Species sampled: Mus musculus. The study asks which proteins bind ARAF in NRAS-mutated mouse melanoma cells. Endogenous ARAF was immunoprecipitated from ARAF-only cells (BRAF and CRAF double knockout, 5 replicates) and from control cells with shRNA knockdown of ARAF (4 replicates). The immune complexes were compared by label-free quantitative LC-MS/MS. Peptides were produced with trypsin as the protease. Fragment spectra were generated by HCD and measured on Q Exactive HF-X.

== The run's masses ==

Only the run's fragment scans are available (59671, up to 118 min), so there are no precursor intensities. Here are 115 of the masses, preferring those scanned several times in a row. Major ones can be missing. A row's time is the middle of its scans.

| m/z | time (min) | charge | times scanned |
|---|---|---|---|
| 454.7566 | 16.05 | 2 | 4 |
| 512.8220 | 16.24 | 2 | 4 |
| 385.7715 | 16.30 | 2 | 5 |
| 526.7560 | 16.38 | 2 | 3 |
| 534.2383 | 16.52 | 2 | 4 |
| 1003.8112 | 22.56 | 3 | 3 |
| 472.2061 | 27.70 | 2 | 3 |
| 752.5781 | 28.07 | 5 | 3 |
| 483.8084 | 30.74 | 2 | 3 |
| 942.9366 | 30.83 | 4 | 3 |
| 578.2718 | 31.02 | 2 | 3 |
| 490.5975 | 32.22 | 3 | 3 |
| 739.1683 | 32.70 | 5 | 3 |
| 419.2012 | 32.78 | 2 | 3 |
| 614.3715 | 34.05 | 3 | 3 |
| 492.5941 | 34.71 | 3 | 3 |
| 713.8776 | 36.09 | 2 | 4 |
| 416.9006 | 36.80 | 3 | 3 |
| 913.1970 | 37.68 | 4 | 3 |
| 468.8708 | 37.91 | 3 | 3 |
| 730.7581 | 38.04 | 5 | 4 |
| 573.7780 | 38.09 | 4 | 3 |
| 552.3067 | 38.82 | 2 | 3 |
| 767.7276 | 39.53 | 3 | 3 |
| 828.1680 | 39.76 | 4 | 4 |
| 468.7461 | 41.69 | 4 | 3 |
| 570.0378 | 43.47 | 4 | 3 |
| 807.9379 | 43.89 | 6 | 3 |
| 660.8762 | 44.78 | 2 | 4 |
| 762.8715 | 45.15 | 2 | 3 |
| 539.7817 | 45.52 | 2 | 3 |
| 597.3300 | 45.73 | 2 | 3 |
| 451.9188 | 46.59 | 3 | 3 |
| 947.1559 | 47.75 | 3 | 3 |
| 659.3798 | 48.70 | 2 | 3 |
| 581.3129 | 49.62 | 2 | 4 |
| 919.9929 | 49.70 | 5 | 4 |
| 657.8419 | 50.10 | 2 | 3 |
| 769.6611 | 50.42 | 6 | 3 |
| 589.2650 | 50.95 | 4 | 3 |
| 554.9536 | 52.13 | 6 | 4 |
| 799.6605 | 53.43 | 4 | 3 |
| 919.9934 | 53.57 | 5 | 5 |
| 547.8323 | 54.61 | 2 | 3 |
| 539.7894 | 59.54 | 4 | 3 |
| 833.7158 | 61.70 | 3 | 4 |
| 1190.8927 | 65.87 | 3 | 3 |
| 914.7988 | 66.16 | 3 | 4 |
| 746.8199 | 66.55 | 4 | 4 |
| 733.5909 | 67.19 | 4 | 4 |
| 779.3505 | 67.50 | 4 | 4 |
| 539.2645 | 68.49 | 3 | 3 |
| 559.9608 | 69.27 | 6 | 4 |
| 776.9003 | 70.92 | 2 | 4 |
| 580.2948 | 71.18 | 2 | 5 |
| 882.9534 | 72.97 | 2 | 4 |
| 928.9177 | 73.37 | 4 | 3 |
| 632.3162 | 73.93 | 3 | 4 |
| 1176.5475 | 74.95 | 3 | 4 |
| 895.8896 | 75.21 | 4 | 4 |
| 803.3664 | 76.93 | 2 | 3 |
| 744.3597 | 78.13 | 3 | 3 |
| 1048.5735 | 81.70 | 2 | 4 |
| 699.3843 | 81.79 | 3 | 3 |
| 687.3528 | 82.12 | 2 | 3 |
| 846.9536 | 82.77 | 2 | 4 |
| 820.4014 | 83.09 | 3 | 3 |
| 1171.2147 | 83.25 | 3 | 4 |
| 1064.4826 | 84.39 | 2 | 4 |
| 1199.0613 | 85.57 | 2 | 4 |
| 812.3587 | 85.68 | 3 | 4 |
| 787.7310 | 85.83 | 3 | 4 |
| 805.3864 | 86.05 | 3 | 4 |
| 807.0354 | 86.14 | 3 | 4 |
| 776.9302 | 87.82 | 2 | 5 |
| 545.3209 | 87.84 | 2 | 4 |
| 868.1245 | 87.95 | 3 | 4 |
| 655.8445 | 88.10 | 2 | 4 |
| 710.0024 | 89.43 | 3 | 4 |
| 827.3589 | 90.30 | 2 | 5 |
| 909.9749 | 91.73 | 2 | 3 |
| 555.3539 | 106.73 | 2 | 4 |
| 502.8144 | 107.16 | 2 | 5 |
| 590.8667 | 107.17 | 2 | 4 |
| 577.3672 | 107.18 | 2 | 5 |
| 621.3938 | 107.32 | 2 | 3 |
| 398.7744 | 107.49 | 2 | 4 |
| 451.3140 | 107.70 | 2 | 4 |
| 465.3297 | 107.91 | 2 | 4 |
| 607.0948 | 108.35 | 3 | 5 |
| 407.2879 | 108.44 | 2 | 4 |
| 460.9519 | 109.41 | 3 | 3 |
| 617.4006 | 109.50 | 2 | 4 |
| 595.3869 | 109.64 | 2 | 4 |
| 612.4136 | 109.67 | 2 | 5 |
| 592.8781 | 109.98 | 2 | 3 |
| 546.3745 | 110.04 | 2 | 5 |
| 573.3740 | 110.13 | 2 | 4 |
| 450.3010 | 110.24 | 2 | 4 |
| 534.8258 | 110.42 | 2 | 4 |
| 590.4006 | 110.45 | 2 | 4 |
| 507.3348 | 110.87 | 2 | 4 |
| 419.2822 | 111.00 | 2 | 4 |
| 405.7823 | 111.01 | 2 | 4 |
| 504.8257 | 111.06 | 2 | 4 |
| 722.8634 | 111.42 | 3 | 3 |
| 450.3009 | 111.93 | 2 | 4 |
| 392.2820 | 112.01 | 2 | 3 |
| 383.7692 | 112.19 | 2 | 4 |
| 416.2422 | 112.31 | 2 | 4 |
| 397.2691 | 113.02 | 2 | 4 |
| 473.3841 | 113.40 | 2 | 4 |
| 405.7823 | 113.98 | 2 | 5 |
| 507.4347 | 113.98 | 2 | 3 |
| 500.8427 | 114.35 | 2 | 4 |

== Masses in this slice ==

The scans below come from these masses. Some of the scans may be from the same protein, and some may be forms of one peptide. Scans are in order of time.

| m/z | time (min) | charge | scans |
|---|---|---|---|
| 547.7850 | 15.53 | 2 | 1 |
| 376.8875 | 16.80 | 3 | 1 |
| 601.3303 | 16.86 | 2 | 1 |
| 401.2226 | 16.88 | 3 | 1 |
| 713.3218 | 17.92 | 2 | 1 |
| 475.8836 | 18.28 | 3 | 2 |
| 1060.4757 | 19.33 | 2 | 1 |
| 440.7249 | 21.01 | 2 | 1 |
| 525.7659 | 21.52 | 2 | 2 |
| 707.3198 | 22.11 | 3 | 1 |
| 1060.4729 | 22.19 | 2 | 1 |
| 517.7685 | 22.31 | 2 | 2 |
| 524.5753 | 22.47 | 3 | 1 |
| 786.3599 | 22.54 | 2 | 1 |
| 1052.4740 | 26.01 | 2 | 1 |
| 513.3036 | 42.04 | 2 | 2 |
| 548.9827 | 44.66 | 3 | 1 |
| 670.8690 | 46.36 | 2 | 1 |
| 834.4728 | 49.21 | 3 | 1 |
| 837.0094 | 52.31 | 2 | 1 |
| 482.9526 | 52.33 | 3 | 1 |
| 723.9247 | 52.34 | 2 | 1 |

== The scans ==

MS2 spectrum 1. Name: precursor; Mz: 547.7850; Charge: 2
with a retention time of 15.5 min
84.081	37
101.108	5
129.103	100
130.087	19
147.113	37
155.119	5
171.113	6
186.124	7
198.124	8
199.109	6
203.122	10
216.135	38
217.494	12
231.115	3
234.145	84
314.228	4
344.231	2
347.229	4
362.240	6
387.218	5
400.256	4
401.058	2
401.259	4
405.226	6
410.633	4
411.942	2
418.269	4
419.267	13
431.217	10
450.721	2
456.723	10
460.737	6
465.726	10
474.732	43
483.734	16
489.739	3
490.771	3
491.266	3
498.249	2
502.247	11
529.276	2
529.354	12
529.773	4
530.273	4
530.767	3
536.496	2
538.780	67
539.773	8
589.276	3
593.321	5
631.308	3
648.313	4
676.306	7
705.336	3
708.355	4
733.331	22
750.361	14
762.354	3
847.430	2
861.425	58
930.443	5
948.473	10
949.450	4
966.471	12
ID: VMRDSSGKSK
How sure: very strong
Protein: Polyadenylate-binding protein (Pabpc4, A3KFU5)
Fragment annotation: 129.10 y1-H2O, 234.15 y2, 538.78 p-H2O++, 861.43 b8, 474.73 b9++, 216.14 y2-H2O, 147.11 y1, 84.08 immonium K-NH3, 733.33 b7, 130.09 y1-NH3, 419.27 y4, 502.25 b4, 431.22 b8++, 465.73 b9-H2O++, 203.12 a2, 186.12 internal-GK, 676.31 b6, 362.24 y3, 930.44 b9-H2O, 387.22 b3, 101.11 immonium K, 593.32 y6, 648.31 a6, 708.36 y7, 231.12 b2, 705.34 a7, 589.28 b5, 489.74 y9-NH3++, 847.43 y8-NH3, 344.23 y3-H2O, 498.25 y9++

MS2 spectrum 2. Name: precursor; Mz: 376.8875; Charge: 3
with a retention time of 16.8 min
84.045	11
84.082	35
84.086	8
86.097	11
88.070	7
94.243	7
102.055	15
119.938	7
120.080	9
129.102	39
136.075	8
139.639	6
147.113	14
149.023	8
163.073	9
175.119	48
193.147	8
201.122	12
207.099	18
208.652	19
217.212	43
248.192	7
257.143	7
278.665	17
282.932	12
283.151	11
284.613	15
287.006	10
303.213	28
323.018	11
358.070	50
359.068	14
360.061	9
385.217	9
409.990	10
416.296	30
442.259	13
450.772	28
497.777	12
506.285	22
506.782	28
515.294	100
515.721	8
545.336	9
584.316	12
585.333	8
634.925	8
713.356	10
ID: VERQAELKR
How sure: very strong
Protein: Polyadenylate-binding protein (Pabpc4, A3KFU5)
Fragment annotation: 515.29 y8++, 175.12 y1, 84.08 immonium K-NH3, 416.30 y3, 506.78 y8-NH3++, 303.21 y2, 450.77 y7++, 506.29 y8-H2O++, 208.65 y3++, 102.06 immonium E, 442.26 y7-NH3++, 584.32 b5, 201.12 a2, 84.05 immonium E-H2O, 86.10 immonium L/I, 713.36 b6, 385.22 b3, 545.34 y4, 257.14 b4++

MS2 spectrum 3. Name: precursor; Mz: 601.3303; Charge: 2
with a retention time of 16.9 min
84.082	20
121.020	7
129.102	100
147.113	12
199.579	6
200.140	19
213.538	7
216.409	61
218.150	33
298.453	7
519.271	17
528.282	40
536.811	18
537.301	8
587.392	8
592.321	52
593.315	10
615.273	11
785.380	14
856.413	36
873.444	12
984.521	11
ID: EREAELGAKAK
How sure: very strong
Protein: Polyadenylate-binding protein (Pabpc4, A3KFU5)
Fragment annotation: 129.10 y1-H2O, 592.32 p-H2O++, 528.28 b10++, 856.41 b8, 218.15 y2, 84.08 immonium K-NH3, 200.14 y2-H2O, 536.81 y10++, 519.27 b10-H2O++, 785.38 b7, 147.11 y1, 984.52 b9, 615.27 b5, 587.39 y6

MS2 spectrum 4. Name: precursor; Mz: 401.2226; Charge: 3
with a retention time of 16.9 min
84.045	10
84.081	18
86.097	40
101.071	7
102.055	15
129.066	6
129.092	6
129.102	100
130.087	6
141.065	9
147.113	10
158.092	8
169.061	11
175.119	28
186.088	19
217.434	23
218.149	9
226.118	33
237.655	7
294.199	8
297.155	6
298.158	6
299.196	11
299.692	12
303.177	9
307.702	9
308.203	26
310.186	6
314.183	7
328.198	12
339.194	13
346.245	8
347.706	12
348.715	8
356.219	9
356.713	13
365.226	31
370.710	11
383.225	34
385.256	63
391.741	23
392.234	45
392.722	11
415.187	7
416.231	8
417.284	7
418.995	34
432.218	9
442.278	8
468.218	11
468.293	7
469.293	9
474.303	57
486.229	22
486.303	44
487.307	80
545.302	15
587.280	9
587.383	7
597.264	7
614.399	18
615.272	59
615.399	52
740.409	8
Same neutral mass as scan 3, in a different charge state and at about the same time. Shared peaks include scan 3's b5, y1, y2 and y6.
ID: EREAELGAKAK
How sure: very strong
Protein: Polyadenylate-binding protein (Pabpc4, A3KFU5)
Fragment annotation: 129.10 y1-H2O, 615.27 b5, 474.30 y5, 86.10 immonium L/I, 486.23 b4, 84.08 immonium K-NH3, 102.06 a1, 328.20 internal-GAKA, 468.22 b4-H2O, 84.05 immonium E-H2O, 147.11 y1, 218.15 y2, 587.28 a5, 346.25 y3, 294.20 y6++, 587.38 y6, 597.26 b5-H2O, 415.19 b3, 237.66 y5++, 417.28 y4, 130.09 y1-NH3
Further peaks fit a co-eluting peptide: ANKTPIR (2+, m/z 400.24): 175.12 y1, 186.09 b2, 314.18 b3, 385.26 y3, 486.30 y4, 614.40 y5

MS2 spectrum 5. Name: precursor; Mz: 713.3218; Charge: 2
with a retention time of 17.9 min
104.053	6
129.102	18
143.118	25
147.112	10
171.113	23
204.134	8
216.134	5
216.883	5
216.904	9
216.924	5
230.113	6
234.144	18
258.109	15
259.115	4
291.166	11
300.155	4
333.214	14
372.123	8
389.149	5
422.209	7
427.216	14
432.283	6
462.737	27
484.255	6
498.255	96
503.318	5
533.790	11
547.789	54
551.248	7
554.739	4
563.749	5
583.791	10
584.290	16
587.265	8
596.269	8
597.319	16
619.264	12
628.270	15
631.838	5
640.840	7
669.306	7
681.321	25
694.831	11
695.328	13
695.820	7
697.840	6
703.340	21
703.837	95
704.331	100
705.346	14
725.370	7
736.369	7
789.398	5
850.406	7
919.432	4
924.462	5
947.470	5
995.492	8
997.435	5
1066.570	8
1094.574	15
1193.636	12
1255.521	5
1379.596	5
ID: AVEEM[Oxidation]NGKEMSGK
How sure: very strong
Protein: Polyadenylate-binding protein (Pabpc4, A3KFU5)
Fragment annotation: 143.12 a2, 681.32 p-CH4SO++, 171.11 b2, 129.10 y1-H2O, 628.27 y11++, 619.26 y11-H2O++, 291.17 y3, 147.11 y1, 596.27 y11-CH4SO++, 204.13 y2, 850.41 y8, 551.25 y5, 736.37 y7, 422.21 y4, 104.05 immonium M, 1255.52 y11, 997.44 y9, 563.75 y10++, 300.16 b3, 554.74 y10-H2O++
Further peaks fit a co-eluting peptide: SGVRSTHQAAVVSK (2+, m/z 713.89): 234.14 y2, 333.21 y3, 432.28 y4, 503.32 y5, 725.37 b7, 924.46 b9, 1094.57 b11, 1193.64 b12

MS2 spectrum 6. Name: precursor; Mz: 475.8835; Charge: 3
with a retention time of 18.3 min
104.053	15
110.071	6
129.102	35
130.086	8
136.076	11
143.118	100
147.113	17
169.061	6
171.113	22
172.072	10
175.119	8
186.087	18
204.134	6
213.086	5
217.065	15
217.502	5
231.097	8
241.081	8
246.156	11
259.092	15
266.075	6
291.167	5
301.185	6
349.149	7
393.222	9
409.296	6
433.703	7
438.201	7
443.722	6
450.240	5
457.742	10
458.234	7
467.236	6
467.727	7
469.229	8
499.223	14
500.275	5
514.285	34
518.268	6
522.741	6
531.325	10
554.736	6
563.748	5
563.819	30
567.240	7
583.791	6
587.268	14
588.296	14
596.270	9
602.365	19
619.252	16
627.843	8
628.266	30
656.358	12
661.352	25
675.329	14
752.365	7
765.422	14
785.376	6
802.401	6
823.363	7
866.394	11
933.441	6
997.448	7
Same neutral mass as scan 5, at another charge and at about the same time. A modification may sit on another residue here, which would move the fragments between the two sites. Shared peaks include that scan's b2, y1, y2, y3, y9, y10++ and y11++.
ID: AVEEMNGKEM[Oxidation]SGK
How sure: very strong
Protein: Polyadenylate-binding protein (Pabpc4, A3KFU5)
Fragment annotation: 143.12 a2, 129.10 y1-H2O, 628.27 y11++, 171.11 b2, 147.11 y1, 619.25 y11-H2O++, 104.05 immonium M, 499.22 y9++, 866.39 y8, 596.27 y11-CH4SO++, 130.09 y1-NH3, 433.70 y8++, 752.37 y7, 567.24 y5, 438.20 y4, 997.45 y9, 554.74 y10-H2O++, 204.13 y2, 933.44 y9-CH4SO, 802.40 y8-CH4SO, 563.75 y10++, 291.17 y3

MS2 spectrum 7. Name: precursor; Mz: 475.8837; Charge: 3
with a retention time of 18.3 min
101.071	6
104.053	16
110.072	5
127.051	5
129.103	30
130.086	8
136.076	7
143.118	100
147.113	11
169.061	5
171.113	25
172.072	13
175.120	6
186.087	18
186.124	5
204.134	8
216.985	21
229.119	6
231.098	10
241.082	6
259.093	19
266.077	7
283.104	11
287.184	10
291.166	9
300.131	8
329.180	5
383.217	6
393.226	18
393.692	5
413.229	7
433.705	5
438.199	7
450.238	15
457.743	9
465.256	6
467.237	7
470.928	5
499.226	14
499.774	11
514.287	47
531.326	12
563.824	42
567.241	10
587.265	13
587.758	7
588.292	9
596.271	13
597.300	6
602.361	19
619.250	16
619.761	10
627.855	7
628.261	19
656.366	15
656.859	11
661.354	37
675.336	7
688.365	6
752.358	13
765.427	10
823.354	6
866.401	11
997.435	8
Same neutral mass as scan 5, at another charge and at about the same time. A modification may sit on another residue here, which would move the fragments between the two sites. Recurring here: scan 5's b2, y1, y2, y3, y9 and y11++.
ID: AVEEMNGKEM[Oxidation]SGK
How sure: very strong
Protein: Polyadenylate-binding protein (Pabpc4, A3KFU5)
Fragment annotation: 143.12 a2, 129.10 y1-H2O, 171.11 b2, 628.26 y11++, 104.05 immonium M, 499.23 y9++, 752.36 y7, 596.27 y11-CH4SO++, 866.40 y8, 147.11 y1, 567.24 y5, 619.76 y11-NH3++, 291.17 y3, 997.44 y9, 204.13 y2, 130.09 y1-NH3, 438.20 y4, 688.37 y7-CH4SO, 186.12 y2-H2O, 433.71 y8++

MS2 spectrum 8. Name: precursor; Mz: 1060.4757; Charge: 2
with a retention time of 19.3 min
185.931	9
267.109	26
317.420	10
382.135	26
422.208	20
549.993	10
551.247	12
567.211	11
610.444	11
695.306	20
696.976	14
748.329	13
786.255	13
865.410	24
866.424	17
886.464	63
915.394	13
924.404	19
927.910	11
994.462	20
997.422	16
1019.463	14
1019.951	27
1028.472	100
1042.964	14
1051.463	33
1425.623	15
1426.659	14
Compared with scan 5, the neutral mass is about 694.31 Da heavier. The peaks in common include scan 5's y4 and y5. Moved by the same mass: that scan's b2 to 865.41 (b8 here), b3 to 994.46 (b9 here).
ID: HEDANKAVEEM[Oxidation]NGKEMSGK
How sure: strong
Protein: Polyadenylate-binding protein (Pabpc4, A3KFU5)
Fragment annotation: 1028.47 p-CH4SO++, 1051.46 p-H2O++, 382.14 b3, 267.11 b2, 865.41 b8, 994.46 b9, 695.31 b6, 422.21 y4, 1425.62 y13, 748.33 b7-H2O, 915.39 b16++, 551.25 y5, 567.21 b5

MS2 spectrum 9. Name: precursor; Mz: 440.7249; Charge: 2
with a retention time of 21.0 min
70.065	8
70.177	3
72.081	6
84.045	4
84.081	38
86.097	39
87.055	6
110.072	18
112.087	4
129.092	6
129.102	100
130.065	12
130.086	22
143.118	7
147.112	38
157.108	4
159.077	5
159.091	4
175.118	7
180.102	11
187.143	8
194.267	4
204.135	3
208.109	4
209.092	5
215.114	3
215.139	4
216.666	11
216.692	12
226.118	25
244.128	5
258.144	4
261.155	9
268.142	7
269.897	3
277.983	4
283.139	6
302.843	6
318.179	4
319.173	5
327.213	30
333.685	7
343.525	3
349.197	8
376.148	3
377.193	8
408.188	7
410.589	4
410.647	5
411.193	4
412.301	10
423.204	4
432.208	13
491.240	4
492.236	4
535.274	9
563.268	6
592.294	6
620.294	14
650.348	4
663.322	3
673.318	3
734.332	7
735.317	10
ID: RGYWGNK
How sure: strong
Protein: Small ribosomal subunit protein uS5 (Rps2, P25444)
Fragment annotation: 129.10 y1-H2O, 84.08 immonium K-NH3, 147.11 y1, 130.09 y1-NH3, 620.29 b5, 432.21 p-NH3++, 535.27 a4, 261.16 y2, 349.20 a3, 377.19 b3, 734.33 b6, 592.29 a5, 563.27 b4, 87.06 immonium N, 244.13 y2-NH3, 159.09 immonium W, 318.18 y3, 112.09 immonium R-NH3

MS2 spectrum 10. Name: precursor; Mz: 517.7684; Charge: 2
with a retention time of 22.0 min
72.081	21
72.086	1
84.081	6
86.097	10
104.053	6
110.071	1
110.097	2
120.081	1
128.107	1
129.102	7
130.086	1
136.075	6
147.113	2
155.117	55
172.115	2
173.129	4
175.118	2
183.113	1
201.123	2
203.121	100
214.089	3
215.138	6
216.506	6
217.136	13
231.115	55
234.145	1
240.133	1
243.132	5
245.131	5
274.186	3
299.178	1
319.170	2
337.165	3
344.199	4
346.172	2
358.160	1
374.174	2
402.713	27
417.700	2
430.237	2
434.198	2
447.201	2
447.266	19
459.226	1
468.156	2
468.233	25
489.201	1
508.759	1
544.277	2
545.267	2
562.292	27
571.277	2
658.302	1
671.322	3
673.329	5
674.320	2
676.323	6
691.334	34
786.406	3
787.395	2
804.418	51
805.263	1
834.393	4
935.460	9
ID: VMLEDGRSK
How sure: very strong
Protein: Polyadenylate-binding protein (Pabpc4, A3KFU5)
Fragment annotation: 203.12 a2, 231.12 b2, 804.42 y7, 691.33 y6, 562.29 y5, 402.71 y7++, 468.23 y8++, 72.08 immonium V, 447.27 y4, 217.14 internal-ML-CO, 86.10 immonium L/I, 935.46 y8, 129.10 y1-H2O, 104.05 immonium M, 84.08 immonium K-NH3, 215.14 internal-LE-CO, 673.33 y6-H2O, 243.13 internal-LE, 245.13 internal-ML, 344.20 b3, 786.41 y7-H2O, 337.17 y6-H2O++, 346.17 y6++, 147.11 y1, 544.28 y5-H2O, 430.24 y4-NH3, 374.17 internal-MLE, 787.40 y7-NH3, 545.27 y5-NH3, 130.09 y1-NH3, 508.76 p-H2O++, 459.23 y8-H2O++, 234.15 y2, 358.16 internal-LED, 489.20 internal-MLED

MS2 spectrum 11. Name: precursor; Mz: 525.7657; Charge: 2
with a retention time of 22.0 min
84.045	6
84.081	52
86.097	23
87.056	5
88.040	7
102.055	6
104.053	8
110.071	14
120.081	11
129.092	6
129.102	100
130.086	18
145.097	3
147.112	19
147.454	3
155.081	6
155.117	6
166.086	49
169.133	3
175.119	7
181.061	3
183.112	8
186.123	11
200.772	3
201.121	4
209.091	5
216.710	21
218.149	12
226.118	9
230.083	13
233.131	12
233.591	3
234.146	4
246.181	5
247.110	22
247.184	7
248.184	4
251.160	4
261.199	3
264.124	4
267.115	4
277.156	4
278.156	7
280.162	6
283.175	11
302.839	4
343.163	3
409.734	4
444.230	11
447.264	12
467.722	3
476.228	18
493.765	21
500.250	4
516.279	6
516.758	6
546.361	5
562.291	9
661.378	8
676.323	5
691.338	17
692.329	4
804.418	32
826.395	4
Relative to scan 10, this peptide measures about 15.99 Da heavier. Shared peaks include scan 10's y1, y2, y4, y5, y6 and y7. Moved by the same mass, divided by the ion's charge: that scan's b2 to 247.11, y8++ to 476.23.
ID: VM[Oxidation]LEDGRSK
How sure: very strong
Protein: Polyadenylate-binding protein (Pabpc4, A3KFU5)
Fragment annotation: 129.10 y1-H2O, 84.08 immonium K-NH3, 804.42 y7, 86.10 immonium L/I, 247.11 b2, 493.77 p-CH4SO++, 147.11 y1, 130.09 y1-NH3, 476.23 y8++, 691.34 y6, 447.26 y4, 444.23 y8-CH4SO++, 562.29 y5, 104.05 immonium M, 183.11 b2-CH4SO, 88.04 immonium D, 516.76 p-H2O++, 84.05 immonium E-H2O, 102.06 immonium E, 234.15 y2, 467.72 y8-NH3++

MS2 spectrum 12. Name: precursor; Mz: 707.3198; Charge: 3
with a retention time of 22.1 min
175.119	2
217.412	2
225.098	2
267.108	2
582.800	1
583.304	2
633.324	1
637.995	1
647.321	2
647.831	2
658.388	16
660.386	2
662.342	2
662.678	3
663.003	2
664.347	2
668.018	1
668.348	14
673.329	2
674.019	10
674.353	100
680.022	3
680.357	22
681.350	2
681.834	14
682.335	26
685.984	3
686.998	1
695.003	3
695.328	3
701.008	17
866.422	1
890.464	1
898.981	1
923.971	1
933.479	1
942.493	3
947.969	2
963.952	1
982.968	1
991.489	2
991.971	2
ID: HEDANKAVEEMNGKEM[Oxidation]SGK
How sure: very weak
Alternatives: HEDANKAVEEM[Oxidation]NGKEMSGK - very weak
Protein: Polyadenylate-binding protein (Pabpc4, A3KFU5), if the peptide is right
Fragment annotation, taking the likeliest candidate: 695.33 y6, 685.98 p-CH4SO+++, 267.11 b2

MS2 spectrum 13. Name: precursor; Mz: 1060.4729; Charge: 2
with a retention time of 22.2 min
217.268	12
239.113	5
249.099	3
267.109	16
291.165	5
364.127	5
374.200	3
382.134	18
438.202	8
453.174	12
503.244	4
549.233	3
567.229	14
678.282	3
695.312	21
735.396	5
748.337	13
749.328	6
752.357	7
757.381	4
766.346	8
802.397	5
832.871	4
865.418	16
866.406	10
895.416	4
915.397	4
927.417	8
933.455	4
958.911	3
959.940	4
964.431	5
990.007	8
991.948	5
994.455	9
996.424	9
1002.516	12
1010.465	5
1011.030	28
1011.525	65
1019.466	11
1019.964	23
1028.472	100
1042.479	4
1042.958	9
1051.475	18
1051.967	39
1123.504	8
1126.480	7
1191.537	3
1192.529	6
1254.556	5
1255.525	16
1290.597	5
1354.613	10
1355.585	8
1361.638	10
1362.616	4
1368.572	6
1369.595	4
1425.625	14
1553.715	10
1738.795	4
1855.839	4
Same precursor as scan 8, but 3 min later. A modification may sit on another residue here, which would move the fragments between the two sites. Recurring here: scan 8's b2, b3, b6, b8, b9 and b16++.
ID: HEDANKAVEEMNGKEM[Oxidation]SGK
How sure: very strong
Protein: Polyadenylate-binding protein (Pabpc4, A3KFU5)
Fragment annotation: 1028.47 p-CH4SO++, 1051.97 p-NH3++, 695.31 b6, 382.13 b3, 1051.48 p-H2O++, 865.42 b8, 267.11 b2, 1255.53 y11, 1425.63 b13, 748.34 b7-H2O, 453.17 b4, 1553.72 b14, 1354.61 y12, 1361.64 y13-CH4SO, 866.41 y8, 994.46 b9, 927.42 y17++, 1123.50 b10, 766.35 b7, 438.20 y4, 752.36 y7, 1126.48 y10, 749.33 b7-NH3, 1368.57 b12, 364.13 b3-H2O, 991.95 y18++, 1290.60 y12-CH4SO, 239.11 a2, 1254.56 b11, 291.17 y3, 503.24 y5-CH4SO, 832.87 b15-H2O++, 959.94 y18-CH4SO++, 1738.80 y16, 915.40 b16++, 1191.54 y11-CH4SO, 958.91 b17++, 549.23 y5-H2O, 678.28 b6-NH3, 249.10 b2-H2O

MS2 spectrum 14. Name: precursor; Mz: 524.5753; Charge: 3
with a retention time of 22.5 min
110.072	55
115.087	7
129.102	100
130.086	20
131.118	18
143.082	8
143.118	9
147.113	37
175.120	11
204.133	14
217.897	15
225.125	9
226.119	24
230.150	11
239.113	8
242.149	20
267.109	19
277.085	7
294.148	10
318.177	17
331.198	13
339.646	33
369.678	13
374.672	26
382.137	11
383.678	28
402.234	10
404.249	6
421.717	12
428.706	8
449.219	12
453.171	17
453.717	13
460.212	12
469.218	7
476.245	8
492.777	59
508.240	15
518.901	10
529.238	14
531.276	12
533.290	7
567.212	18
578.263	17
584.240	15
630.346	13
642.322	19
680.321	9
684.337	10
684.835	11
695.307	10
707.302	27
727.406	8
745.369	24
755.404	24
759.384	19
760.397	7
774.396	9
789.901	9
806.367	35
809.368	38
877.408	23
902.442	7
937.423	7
Compared with scan 13, the neutral mass is about 548.23 Da lighter. Recurring here: that scan's b2, b3, b4 and b6. Shifted by that mass: scan 13's y7 to 204.13 (y2 here), y8 to 318.18 (y3 here), y10 to 578.26 (y5 here), y11 to 707.30 (y6 here).
ID: HEDANKAVEEMNGK
How sure: very strong
Protein: Polyadenylate-binding protein (Pabpc4, A3KFU5)
Fragment annotation: 129.10 y1-H2O, 110.07 immonium H, 147.11 y1, 806.37 y7, 339.65 b6-NH3++, 383.68 b7++, 707.30 y6, 374.67 b7-H2O++, 877.41 y8, 130.09 y1-NH3, 267.11 b2, 567.21 b5, 453.17 b4, 578.26 y5, 318.18 y3, 204.13 y2, 449.22 y4, 382.14 b3, 518.90 p-NH3+++, 695.31 b6, 239.11 a2
Further peaks fit a co-eluting peptide: AAM[Oxidation]EVEAPSK (2+, m/z 524.75): 143.08 b2, 331.20 y3, 402.23 y4, 531.28 y5, 630.35 y6, 759.38 y7

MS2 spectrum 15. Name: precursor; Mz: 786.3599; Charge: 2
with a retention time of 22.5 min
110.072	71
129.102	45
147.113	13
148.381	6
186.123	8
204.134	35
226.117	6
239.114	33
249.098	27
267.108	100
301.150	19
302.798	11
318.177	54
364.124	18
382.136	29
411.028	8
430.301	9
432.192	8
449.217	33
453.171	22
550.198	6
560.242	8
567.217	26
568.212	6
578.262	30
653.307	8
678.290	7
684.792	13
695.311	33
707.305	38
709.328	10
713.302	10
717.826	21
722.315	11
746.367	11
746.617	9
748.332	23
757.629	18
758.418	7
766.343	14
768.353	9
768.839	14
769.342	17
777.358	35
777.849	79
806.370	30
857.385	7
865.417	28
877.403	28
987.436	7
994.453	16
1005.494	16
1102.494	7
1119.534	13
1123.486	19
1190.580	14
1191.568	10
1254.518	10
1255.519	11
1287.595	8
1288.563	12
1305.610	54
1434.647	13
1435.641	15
Same neutral mass as scan 14, at another charge and at about the same time. Shared peaks include scan 14's y1, y2, y3, y4, y5, y6, y7 and y8.
ID: HEDANKAVEEMNGK
How sure: very strong
Protein: Polyadenylate-binding protein (Pabpc4, A3KFU5)
Fragment annotation: 267.11 b2, 777.85 p-NH3++, 110.07 immonium H, 1305.61 y12, 318.18 y3, 129.10 y1-H2O, 707.31 y6, 204.13 y2, 777.36 p-H2O++, 239.11 a2, 449.22 y4, 695.31 b6, 806.37 y7, 578.26 y5, 382.14 b3, 877.40 y8, 865.42 b8, 249.10 b2-H2O, 567.22 b5, 748.33 b7-H2O, 453.17 b4, 717.83 y13++, 1123.49 b10, 301.15 y3-NH3, 364.12 b3-H2O, 994.45 b9, 1005.49 y9, 1435.64 y13 isotope, 1190.58 y11, 766.34 b7, 684.79 b12++, 1434.65 y13, 1119.53 y10, 147.11 y1, 1288.56 y12-NH3, 1255.52 b11 isotope, 713.30 b13++, 709.33 y13-NH3++, 1254.52 b11, 1287.60 y12-H2O, 653.31 y12++, 560.24 y5-H2O, 186.12 y2-H2O, 432.19 y4-NH3, 678.29 b6-NH3, 550.20 b5-NH3

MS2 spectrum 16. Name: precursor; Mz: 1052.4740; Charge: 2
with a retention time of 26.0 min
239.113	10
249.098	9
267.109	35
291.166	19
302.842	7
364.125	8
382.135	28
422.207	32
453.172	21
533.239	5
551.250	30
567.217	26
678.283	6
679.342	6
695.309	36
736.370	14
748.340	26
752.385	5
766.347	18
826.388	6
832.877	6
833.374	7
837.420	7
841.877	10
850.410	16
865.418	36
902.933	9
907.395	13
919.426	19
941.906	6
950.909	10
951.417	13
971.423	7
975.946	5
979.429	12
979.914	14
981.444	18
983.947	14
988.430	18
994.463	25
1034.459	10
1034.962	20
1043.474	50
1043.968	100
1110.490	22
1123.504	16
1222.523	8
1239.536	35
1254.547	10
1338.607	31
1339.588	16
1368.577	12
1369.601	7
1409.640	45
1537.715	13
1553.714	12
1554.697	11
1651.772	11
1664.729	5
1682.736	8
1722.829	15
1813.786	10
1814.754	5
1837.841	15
Against scan 13, the neutral mass is about 16.00 Da lighter. Shared peaks include that scan's b7, b8, b9, b10, b11, b12, b14 and y3. Moved by the same mass, divided by the ion's charge: scan 13's b16++ to 907.40, b17++ to 950.91, y4 to 422.21, y7 to 736.37, y8 to 850.41.
ID: HEDANKAVEEMNGKEMSGK
How sure: very strong
Protein: Polyadenylate-binding protein (Pabpc4, A3KFU5)
Fragment annotation: 1043.97 p-NH3++, 1043.47 p-H2O++, 1409.64 y13, 865.42 b8, 695.31 b6, 1239.54 y11, 267.11 b2, 422.21 y4, 1338.61 y12, 551.25 y5, 382.14 b3, 567.22 b5, 748.34 b7-H2O, 994.46 b9, 1110.49 y10, 453.17 b4, 919.43 y17++, 291.17 y3, 981.44 y9, 766.35 b7, 850.41 y8, 1123.50 b10, 1722.83 y16, 1837.84 y17, 736.37 y7, 983.95 y18++, 1537.72 y14, 951.42 b17++ isotope, 907.40 b16++, 979.43 b18++, 1553.71 b14, 1368.58 b12, 1651.77 y15, 950.91 b17++, 239.11 a2, 841.88 b15++, 1254.55 b11, 1813.79 b16, 249.10 b2-H2O, 364.13 b3-H2O, 1682.74 b15, 1222.52 y11-NH3, 833.37 y8-NH3, 837.42 a8, 826.39 y15++, 832.88 b15-H2O++, 678.28 b6-NH3, 679.34 y6, 941.91 b17-H2O++, 1664.73 b15-H2O, 533.24 y5-H2O

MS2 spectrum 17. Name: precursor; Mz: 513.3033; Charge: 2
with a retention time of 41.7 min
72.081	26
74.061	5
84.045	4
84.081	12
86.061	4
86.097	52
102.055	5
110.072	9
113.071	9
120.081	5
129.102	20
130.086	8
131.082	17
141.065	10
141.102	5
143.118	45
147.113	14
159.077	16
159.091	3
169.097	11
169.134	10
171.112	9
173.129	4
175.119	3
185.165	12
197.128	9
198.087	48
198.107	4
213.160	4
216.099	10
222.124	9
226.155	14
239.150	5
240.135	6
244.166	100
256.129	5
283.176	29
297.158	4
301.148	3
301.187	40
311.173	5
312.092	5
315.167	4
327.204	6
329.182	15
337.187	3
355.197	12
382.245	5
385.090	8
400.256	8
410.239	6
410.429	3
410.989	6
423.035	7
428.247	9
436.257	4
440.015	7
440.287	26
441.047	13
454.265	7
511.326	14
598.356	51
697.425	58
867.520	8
ID: GTGIVSAPVPK
How sure: very strong
Protein: Small ribosomal subunit protein uS5 (Rps2, P25444)
Fragment annotation: 244.17 y2, 697.43 y7, 86.10 immonium L/I, 598.36 y6, 198.09 b3-H2O, 143.12 internal-GI-CO, 301.19 a4, 440.29 y4, 72.08 immonium V, 129.10 y1-H2O, 131.08 a2, 159.08 b2, 329.18 b4, 147.11 y1, 511.33 y5, 226.16 y2-H2O, 84.08 immonium K-NH3, 355.20 internal-VSAP, 185.17 internal-IV-CO, 169.10 internal-AP, 169.13 internal-PV-CO, 141.07 b2-H2O, 216.10 b3, 428.25 b5, 197.13 internal-PV, 171.11 internal-GI, 130.09 y1-NH3, 400.26 a5, 410.24 b5-H2O, 256.13 internal-SAP, 141.10 internal-AP-CO, 74.06 immonium T, 311.17 b4-H2O, 213.16 internal-IV

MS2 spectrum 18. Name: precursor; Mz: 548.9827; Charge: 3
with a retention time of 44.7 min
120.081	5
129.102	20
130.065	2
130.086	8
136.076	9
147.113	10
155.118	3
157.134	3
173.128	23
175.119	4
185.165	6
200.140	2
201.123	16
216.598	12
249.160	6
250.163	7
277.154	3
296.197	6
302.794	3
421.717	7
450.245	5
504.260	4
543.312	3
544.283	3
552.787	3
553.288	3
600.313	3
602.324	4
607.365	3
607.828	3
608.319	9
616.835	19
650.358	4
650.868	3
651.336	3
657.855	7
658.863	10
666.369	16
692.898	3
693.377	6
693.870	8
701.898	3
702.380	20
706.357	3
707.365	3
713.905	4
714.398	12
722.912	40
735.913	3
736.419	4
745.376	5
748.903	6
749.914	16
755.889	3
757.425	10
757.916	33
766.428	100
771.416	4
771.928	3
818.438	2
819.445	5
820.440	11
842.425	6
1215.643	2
ID: LSIVPVRRGYWGNK
How sure: very strong
Protein: Small ribosomal subunit protein uS5 (Rps2, P25444)
Fragment annotation: 766.43 y13++, 722.91 y12++, 757.92 y13-NH3++, 173.13 a2, 129.10 y1-H2O, 616.84 y10++, 749.91 b13++, 201.12 b2, 666.37 y11++, 714.40 y12-NH3++, 757.43 y13-H2O++, 147.11 y1, 136.08 immonium Y, 608.32 y10-NH3++, 130.09 y1-NH3, 657.86 y11-NH3++, 296.20 b3-H2O, 504.26 y4, 692.90 b12++, 543.31 p-NH3+++, 1215.64 y10-NH3

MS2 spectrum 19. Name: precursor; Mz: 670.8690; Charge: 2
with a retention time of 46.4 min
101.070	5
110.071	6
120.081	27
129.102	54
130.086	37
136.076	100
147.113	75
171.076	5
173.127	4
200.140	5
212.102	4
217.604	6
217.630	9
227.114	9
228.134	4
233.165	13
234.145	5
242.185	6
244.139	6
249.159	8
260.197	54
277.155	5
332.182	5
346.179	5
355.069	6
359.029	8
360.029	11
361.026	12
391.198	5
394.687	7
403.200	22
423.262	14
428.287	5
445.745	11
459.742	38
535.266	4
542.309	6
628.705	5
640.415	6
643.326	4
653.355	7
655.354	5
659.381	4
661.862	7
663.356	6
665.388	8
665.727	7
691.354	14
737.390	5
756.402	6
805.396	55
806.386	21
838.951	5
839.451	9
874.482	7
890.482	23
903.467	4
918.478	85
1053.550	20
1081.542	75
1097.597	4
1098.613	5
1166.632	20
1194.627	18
ID: SRYQGVNLYIK
How sure: very strong
Protein: Polyadenylate-binding protein (Pabpc4, A3KFU5)
Fragment annotation: 136.08 immonium Y, 918.48 b8, 147.11 y1, 1081.54 b9, 805.40 b7, 260.20 y2, 129.10 y1-H2O, 459.74 b8++, 130.09 y1-NH3, 890.48 a8, 403.20 b7++, 1053.55 a9, 1166.63 a10, 1194.63 b10, 691.35 b6, 423.26 y3, 227.11 b2-NH3, 249.16 internal-LY-CO, 394.69 b7-NH3++, 661.86 p-H2O++, 663.36 a6, 244.14 b2, 242.19 y2-H2O, 101.07 immonium Q, 200.14 internal-NL-CO, 391.20 internal-NLY, 277.16 internal-LY, 346.18 b6++, 1097.60 y9, 228.13 internal-NL, 535.27 b4

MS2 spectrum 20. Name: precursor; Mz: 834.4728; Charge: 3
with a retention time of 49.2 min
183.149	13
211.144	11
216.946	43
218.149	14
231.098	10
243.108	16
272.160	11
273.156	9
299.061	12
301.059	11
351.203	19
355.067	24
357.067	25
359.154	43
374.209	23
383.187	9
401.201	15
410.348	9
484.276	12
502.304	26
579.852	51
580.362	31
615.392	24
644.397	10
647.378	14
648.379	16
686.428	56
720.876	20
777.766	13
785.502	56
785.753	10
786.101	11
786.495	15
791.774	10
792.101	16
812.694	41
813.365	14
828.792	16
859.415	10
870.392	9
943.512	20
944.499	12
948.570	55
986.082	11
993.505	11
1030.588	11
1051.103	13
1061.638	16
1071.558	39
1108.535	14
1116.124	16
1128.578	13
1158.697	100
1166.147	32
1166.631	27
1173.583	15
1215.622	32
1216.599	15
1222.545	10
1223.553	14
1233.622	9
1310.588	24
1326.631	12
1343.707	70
ID: AVTEMNGRIVGSKPLYVALAQRK
How sure: very strong
Protein: Polyadenylate-binding protein (Pabpc4, A3KFU5)
Fragment annotation: 1158.70 y10, 1343.71 b13, 686.43 y6, 785.50 y7, 948.57 y8, 579.85 y10++, 1071.56 b10, 1215.62 b12, 1166.15 y21++, 502.30 y4, 615.39 y5, 374.21 internal-PLY, 720.88 b14++, 1061.64 y9, 828.79 p-NH3+++, 401.20 b4, 777.77 y21+++, 183.15 internal-PL-CO, 1051.10 y19++, 1128.58 b11, 272.16 b3, 211.14 internal-PL, 859.42 b8, 231.10 internal-TE, 273.16 internal-GSK, 383.19 b4-H2O

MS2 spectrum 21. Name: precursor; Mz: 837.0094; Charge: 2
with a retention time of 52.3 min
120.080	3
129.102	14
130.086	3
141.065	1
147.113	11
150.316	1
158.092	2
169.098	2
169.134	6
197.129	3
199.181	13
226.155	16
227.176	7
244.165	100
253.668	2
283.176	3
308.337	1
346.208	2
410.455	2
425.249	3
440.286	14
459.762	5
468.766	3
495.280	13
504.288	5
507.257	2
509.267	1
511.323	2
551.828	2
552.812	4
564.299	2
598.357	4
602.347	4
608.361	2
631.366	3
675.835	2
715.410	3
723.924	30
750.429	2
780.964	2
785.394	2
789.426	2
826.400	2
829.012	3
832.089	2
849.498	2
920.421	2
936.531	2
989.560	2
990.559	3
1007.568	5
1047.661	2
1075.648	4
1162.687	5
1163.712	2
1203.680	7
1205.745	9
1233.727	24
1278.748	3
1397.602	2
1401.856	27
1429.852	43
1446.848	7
Relative to scan 17, this peptide measures about 647.41 Da heavier. The peaks in common include scan 17's y1, y2, y4, y5 and y6. Moved by the same mass: that scan's b5 to 1075.65 (b11 here).
ID: LIPAPRGTGIVSAPVPK
How sure: strong
Protein: Small ribosomal subunit protein uS5 (Rps2, P25444)
Fragment annotation: 244.17 y2, 1429.85 b15, 723.92 y15++, 1401.86 a15, 1233.73 b13, 226.16 y2-H2O, 129.10 y1-H2O, 440.29 y4, 199.18 a2, 147.11 y1, 227.18 b2, 1446.85 y15, 169.13 internal-PV-CO, 1162.69 b12, 504.29 y11-H2O++, 598.36 y6, 1075.65 b11, 197.13 internal-PV, 130.09 y1-NH3, 715.41 y15-NH3++, 1278.75 y13, 631.37 y13-NH3++, 608.36 b13-H2O++, 169.10 internal-PA, 511.32 y5, 1047.66 a11

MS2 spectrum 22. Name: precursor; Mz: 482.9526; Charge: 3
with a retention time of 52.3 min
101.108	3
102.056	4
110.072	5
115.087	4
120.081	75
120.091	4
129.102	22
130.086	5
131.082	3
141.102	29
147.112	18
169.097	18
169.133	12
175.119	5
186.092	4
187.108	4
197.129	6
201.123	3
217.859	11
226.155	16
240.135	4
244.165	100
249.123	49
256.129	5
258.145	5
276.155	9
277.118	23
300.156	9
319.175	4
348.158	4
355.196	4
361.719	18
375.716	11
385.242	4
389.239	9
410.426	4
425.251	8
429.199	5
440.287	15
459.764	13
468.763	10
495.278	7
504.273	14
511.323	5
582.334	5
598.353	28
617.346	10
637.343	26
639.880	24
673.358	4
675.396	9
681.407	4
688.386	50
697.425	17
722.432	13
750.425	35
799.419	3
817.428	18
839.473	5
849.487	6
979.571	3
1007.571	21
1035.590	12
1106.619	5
Against scan 21, the neutral mass is about 226.17 Da lighter. Recurring here: scan 21's y1, y2, y4, y5 and y6. Shifted by that mass: scan 21's b11 to 849.49 (b9 here), b13 to 1007.57 (b11 here).
ID: PAPRGTGIVSAPVPK
How sure: very strong
Protein: Small ribosomal subunit protein uS5 (Rps2, P25444)
Fragment annotation: 244.17 y2, 750.43 b8, 141.10 a2, 598.35 y6, 637.34 b7, 639.88 y13++, 129.10 y1-H2O, 1007.57 b11, 147.11 y1, 169.10 b2, 697.43 y7, 226.16 y2-H2O, 440.29 y4, 722.43 a8, 459.76 b10-H2O++, 169.13 internal-PV-CO, 375.72 b8++, 468.76 b10++, 675.40 y14++, 425.25 b9++, 495.28 b11-H2O++, 197.13 internal-PV, 849.49 b9, 130.09 y1-NH3, 258.15 internal-VSA, 582.33 internal-PRGTGI, 511.32 y5, 256.13 internal-SAP, 319.18 b7++, 240.14 internal-VSA-H2O, 355.20 internal-VSAP, 187.11 internal-VS, 101.11 immonium K, 979.57 a11

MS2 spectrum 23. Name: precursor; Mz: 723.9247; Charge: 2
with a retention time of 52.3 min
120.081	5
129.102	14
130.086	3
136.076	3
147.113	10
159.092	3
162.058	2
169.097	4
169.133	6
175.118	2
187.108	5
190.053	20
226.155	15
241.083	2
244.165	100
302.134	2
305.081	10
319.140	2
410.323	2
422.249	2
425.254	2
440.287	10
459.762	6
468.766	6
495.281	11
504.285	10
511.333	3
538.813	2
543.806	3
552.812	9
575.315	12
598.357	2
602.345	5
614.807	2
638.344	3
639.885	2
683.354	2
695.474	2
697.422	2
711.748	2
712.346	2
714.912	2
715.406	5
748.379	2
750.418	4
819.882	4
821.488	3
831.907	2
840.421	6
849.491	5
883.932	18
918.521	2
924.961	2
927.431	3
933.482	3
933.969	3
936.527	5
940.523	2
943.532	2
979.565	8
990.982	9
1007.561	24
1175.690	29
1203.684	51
Same neutral mass as scan 22, in a different charge state and at about the same time. The peaks in common include that scan's b10++, b11, y1, y2, y4, y6, y7 and y13++.
ID: PAPRGTGIVSAPVPK
How sure: very strong
Protein: Small ribosomal subunit protein uS5 (Rps2, P25444)
Fragment annotation: 244.17 y2, 1203.68 b13, 1175.69 a13, 1007.56 b11, 226.16 y2-H2O, 129.10 y1-H2O, 495.28 b11-H2O++, 504.29 b11++, 440.29 y4, 147.11 y1, 552.81 b12++, 979.57 a11, 468.77 b10++, 459.76 b10-H2O++, 187.11 internal-VS, 602.35 b13++, 936.53 b10, 715.41 p-NH3++, 849.49 b9, 169.10 b2, 750.42 b8, 130.09 y1-NH3, 543.81 b12-H2O++, 918.52 b10-H2O, 598.36 y6, 425.25 b9++, 422.25 b4, 697.42 y7, 639.89 y13++

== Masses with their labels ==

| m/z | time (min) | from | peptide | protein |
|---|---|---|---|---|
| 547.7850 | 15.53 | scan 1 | VMRDSSGKSK | Pabpc4 |
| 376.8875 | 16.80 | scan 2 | VERQAELKR | Pabpc4 |
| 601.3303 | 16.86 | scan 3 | EREAELGAKAK | Pabpc4 |
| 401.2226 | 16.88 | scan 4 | EREAELGAKAK | Pabpc4 |
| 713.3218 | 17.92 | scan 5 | AVEEM[Oxidation]NGKEMSGK | Pabpc4 |
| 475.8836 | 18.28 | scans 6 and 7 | AVEEMNGKEM[Oxidation]SGK | Pabpc4 |
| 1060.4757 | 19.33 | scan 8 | HEDANKAVEEM[Oxidation]NGKEMSGK | Pabpc4 |
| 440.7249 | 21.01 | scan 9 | RGYWGNK | Rps2 |
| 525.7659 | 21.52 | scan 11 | VM[Oxidation]LEDGRSK | Pabpc4 |
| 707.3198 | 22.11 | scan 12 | HEDANKAVEEMNGKEM[Oxidation]SGK (only a guess) | Pabpc4, if the peptide is right |
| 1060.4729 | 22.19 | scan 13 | HEDANKAVEEMNGKEM[Oxidation]SGK | Pabpc4 |
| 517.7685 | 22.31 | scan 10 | VMLEDGRSK | Pabpc4 |
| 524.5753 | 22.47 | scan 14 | HEDANKAVEEMNGK | Pabpc4 |
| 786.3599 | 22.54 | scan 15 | HEDANKAVEEMNGK | Pabpc4 |
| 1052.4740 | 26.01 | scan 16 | HEDANKAVEEMNGKEMSGK | Pabpc4 |
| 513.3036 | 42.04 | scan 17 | GTGIVSAPVPK | Rps2 |
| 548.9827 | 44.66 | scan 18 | LSIVPVRRGYWGNK | Rps2 |
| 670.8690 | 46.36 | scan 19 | SRYQGVNLYIK | Pabpc4 |
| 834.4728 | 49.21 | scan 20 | AVTEMNGRIVGSKPLYVALAQRK | Pabpc4 |
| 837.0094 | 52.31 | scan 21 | LIPAPRGTGIVSAPVPK | Rps2 |
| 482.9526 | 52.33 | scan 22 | PAPRGTGIVSAPVPK | Rps2 |
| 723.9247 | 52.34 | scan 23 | PAPRGTGIVSAPVPK | Rps2 |

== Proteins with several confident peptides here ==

- Scans 1, 2, 3, 4, 5, 6, 7, 8, 10, 11, 13, 14, 15, 16, 19 and 20: 9 peptides of Polyadenylate-binding protein (Pabpc4, A3KFU5). These scans cover residues 178-188, 222-231, 241-259, 270-278, 289-299, 325-333 and 349-371 of its 631 residues. Scan 12 may belong here too.
- Scans 9, 17, 18, 21, 22 and 23: 5 peptides of Small ribosomal subunit protein uS5 (Rps2, P25444). These scans cover residues 160-173 and 195-211 of its 293 residues.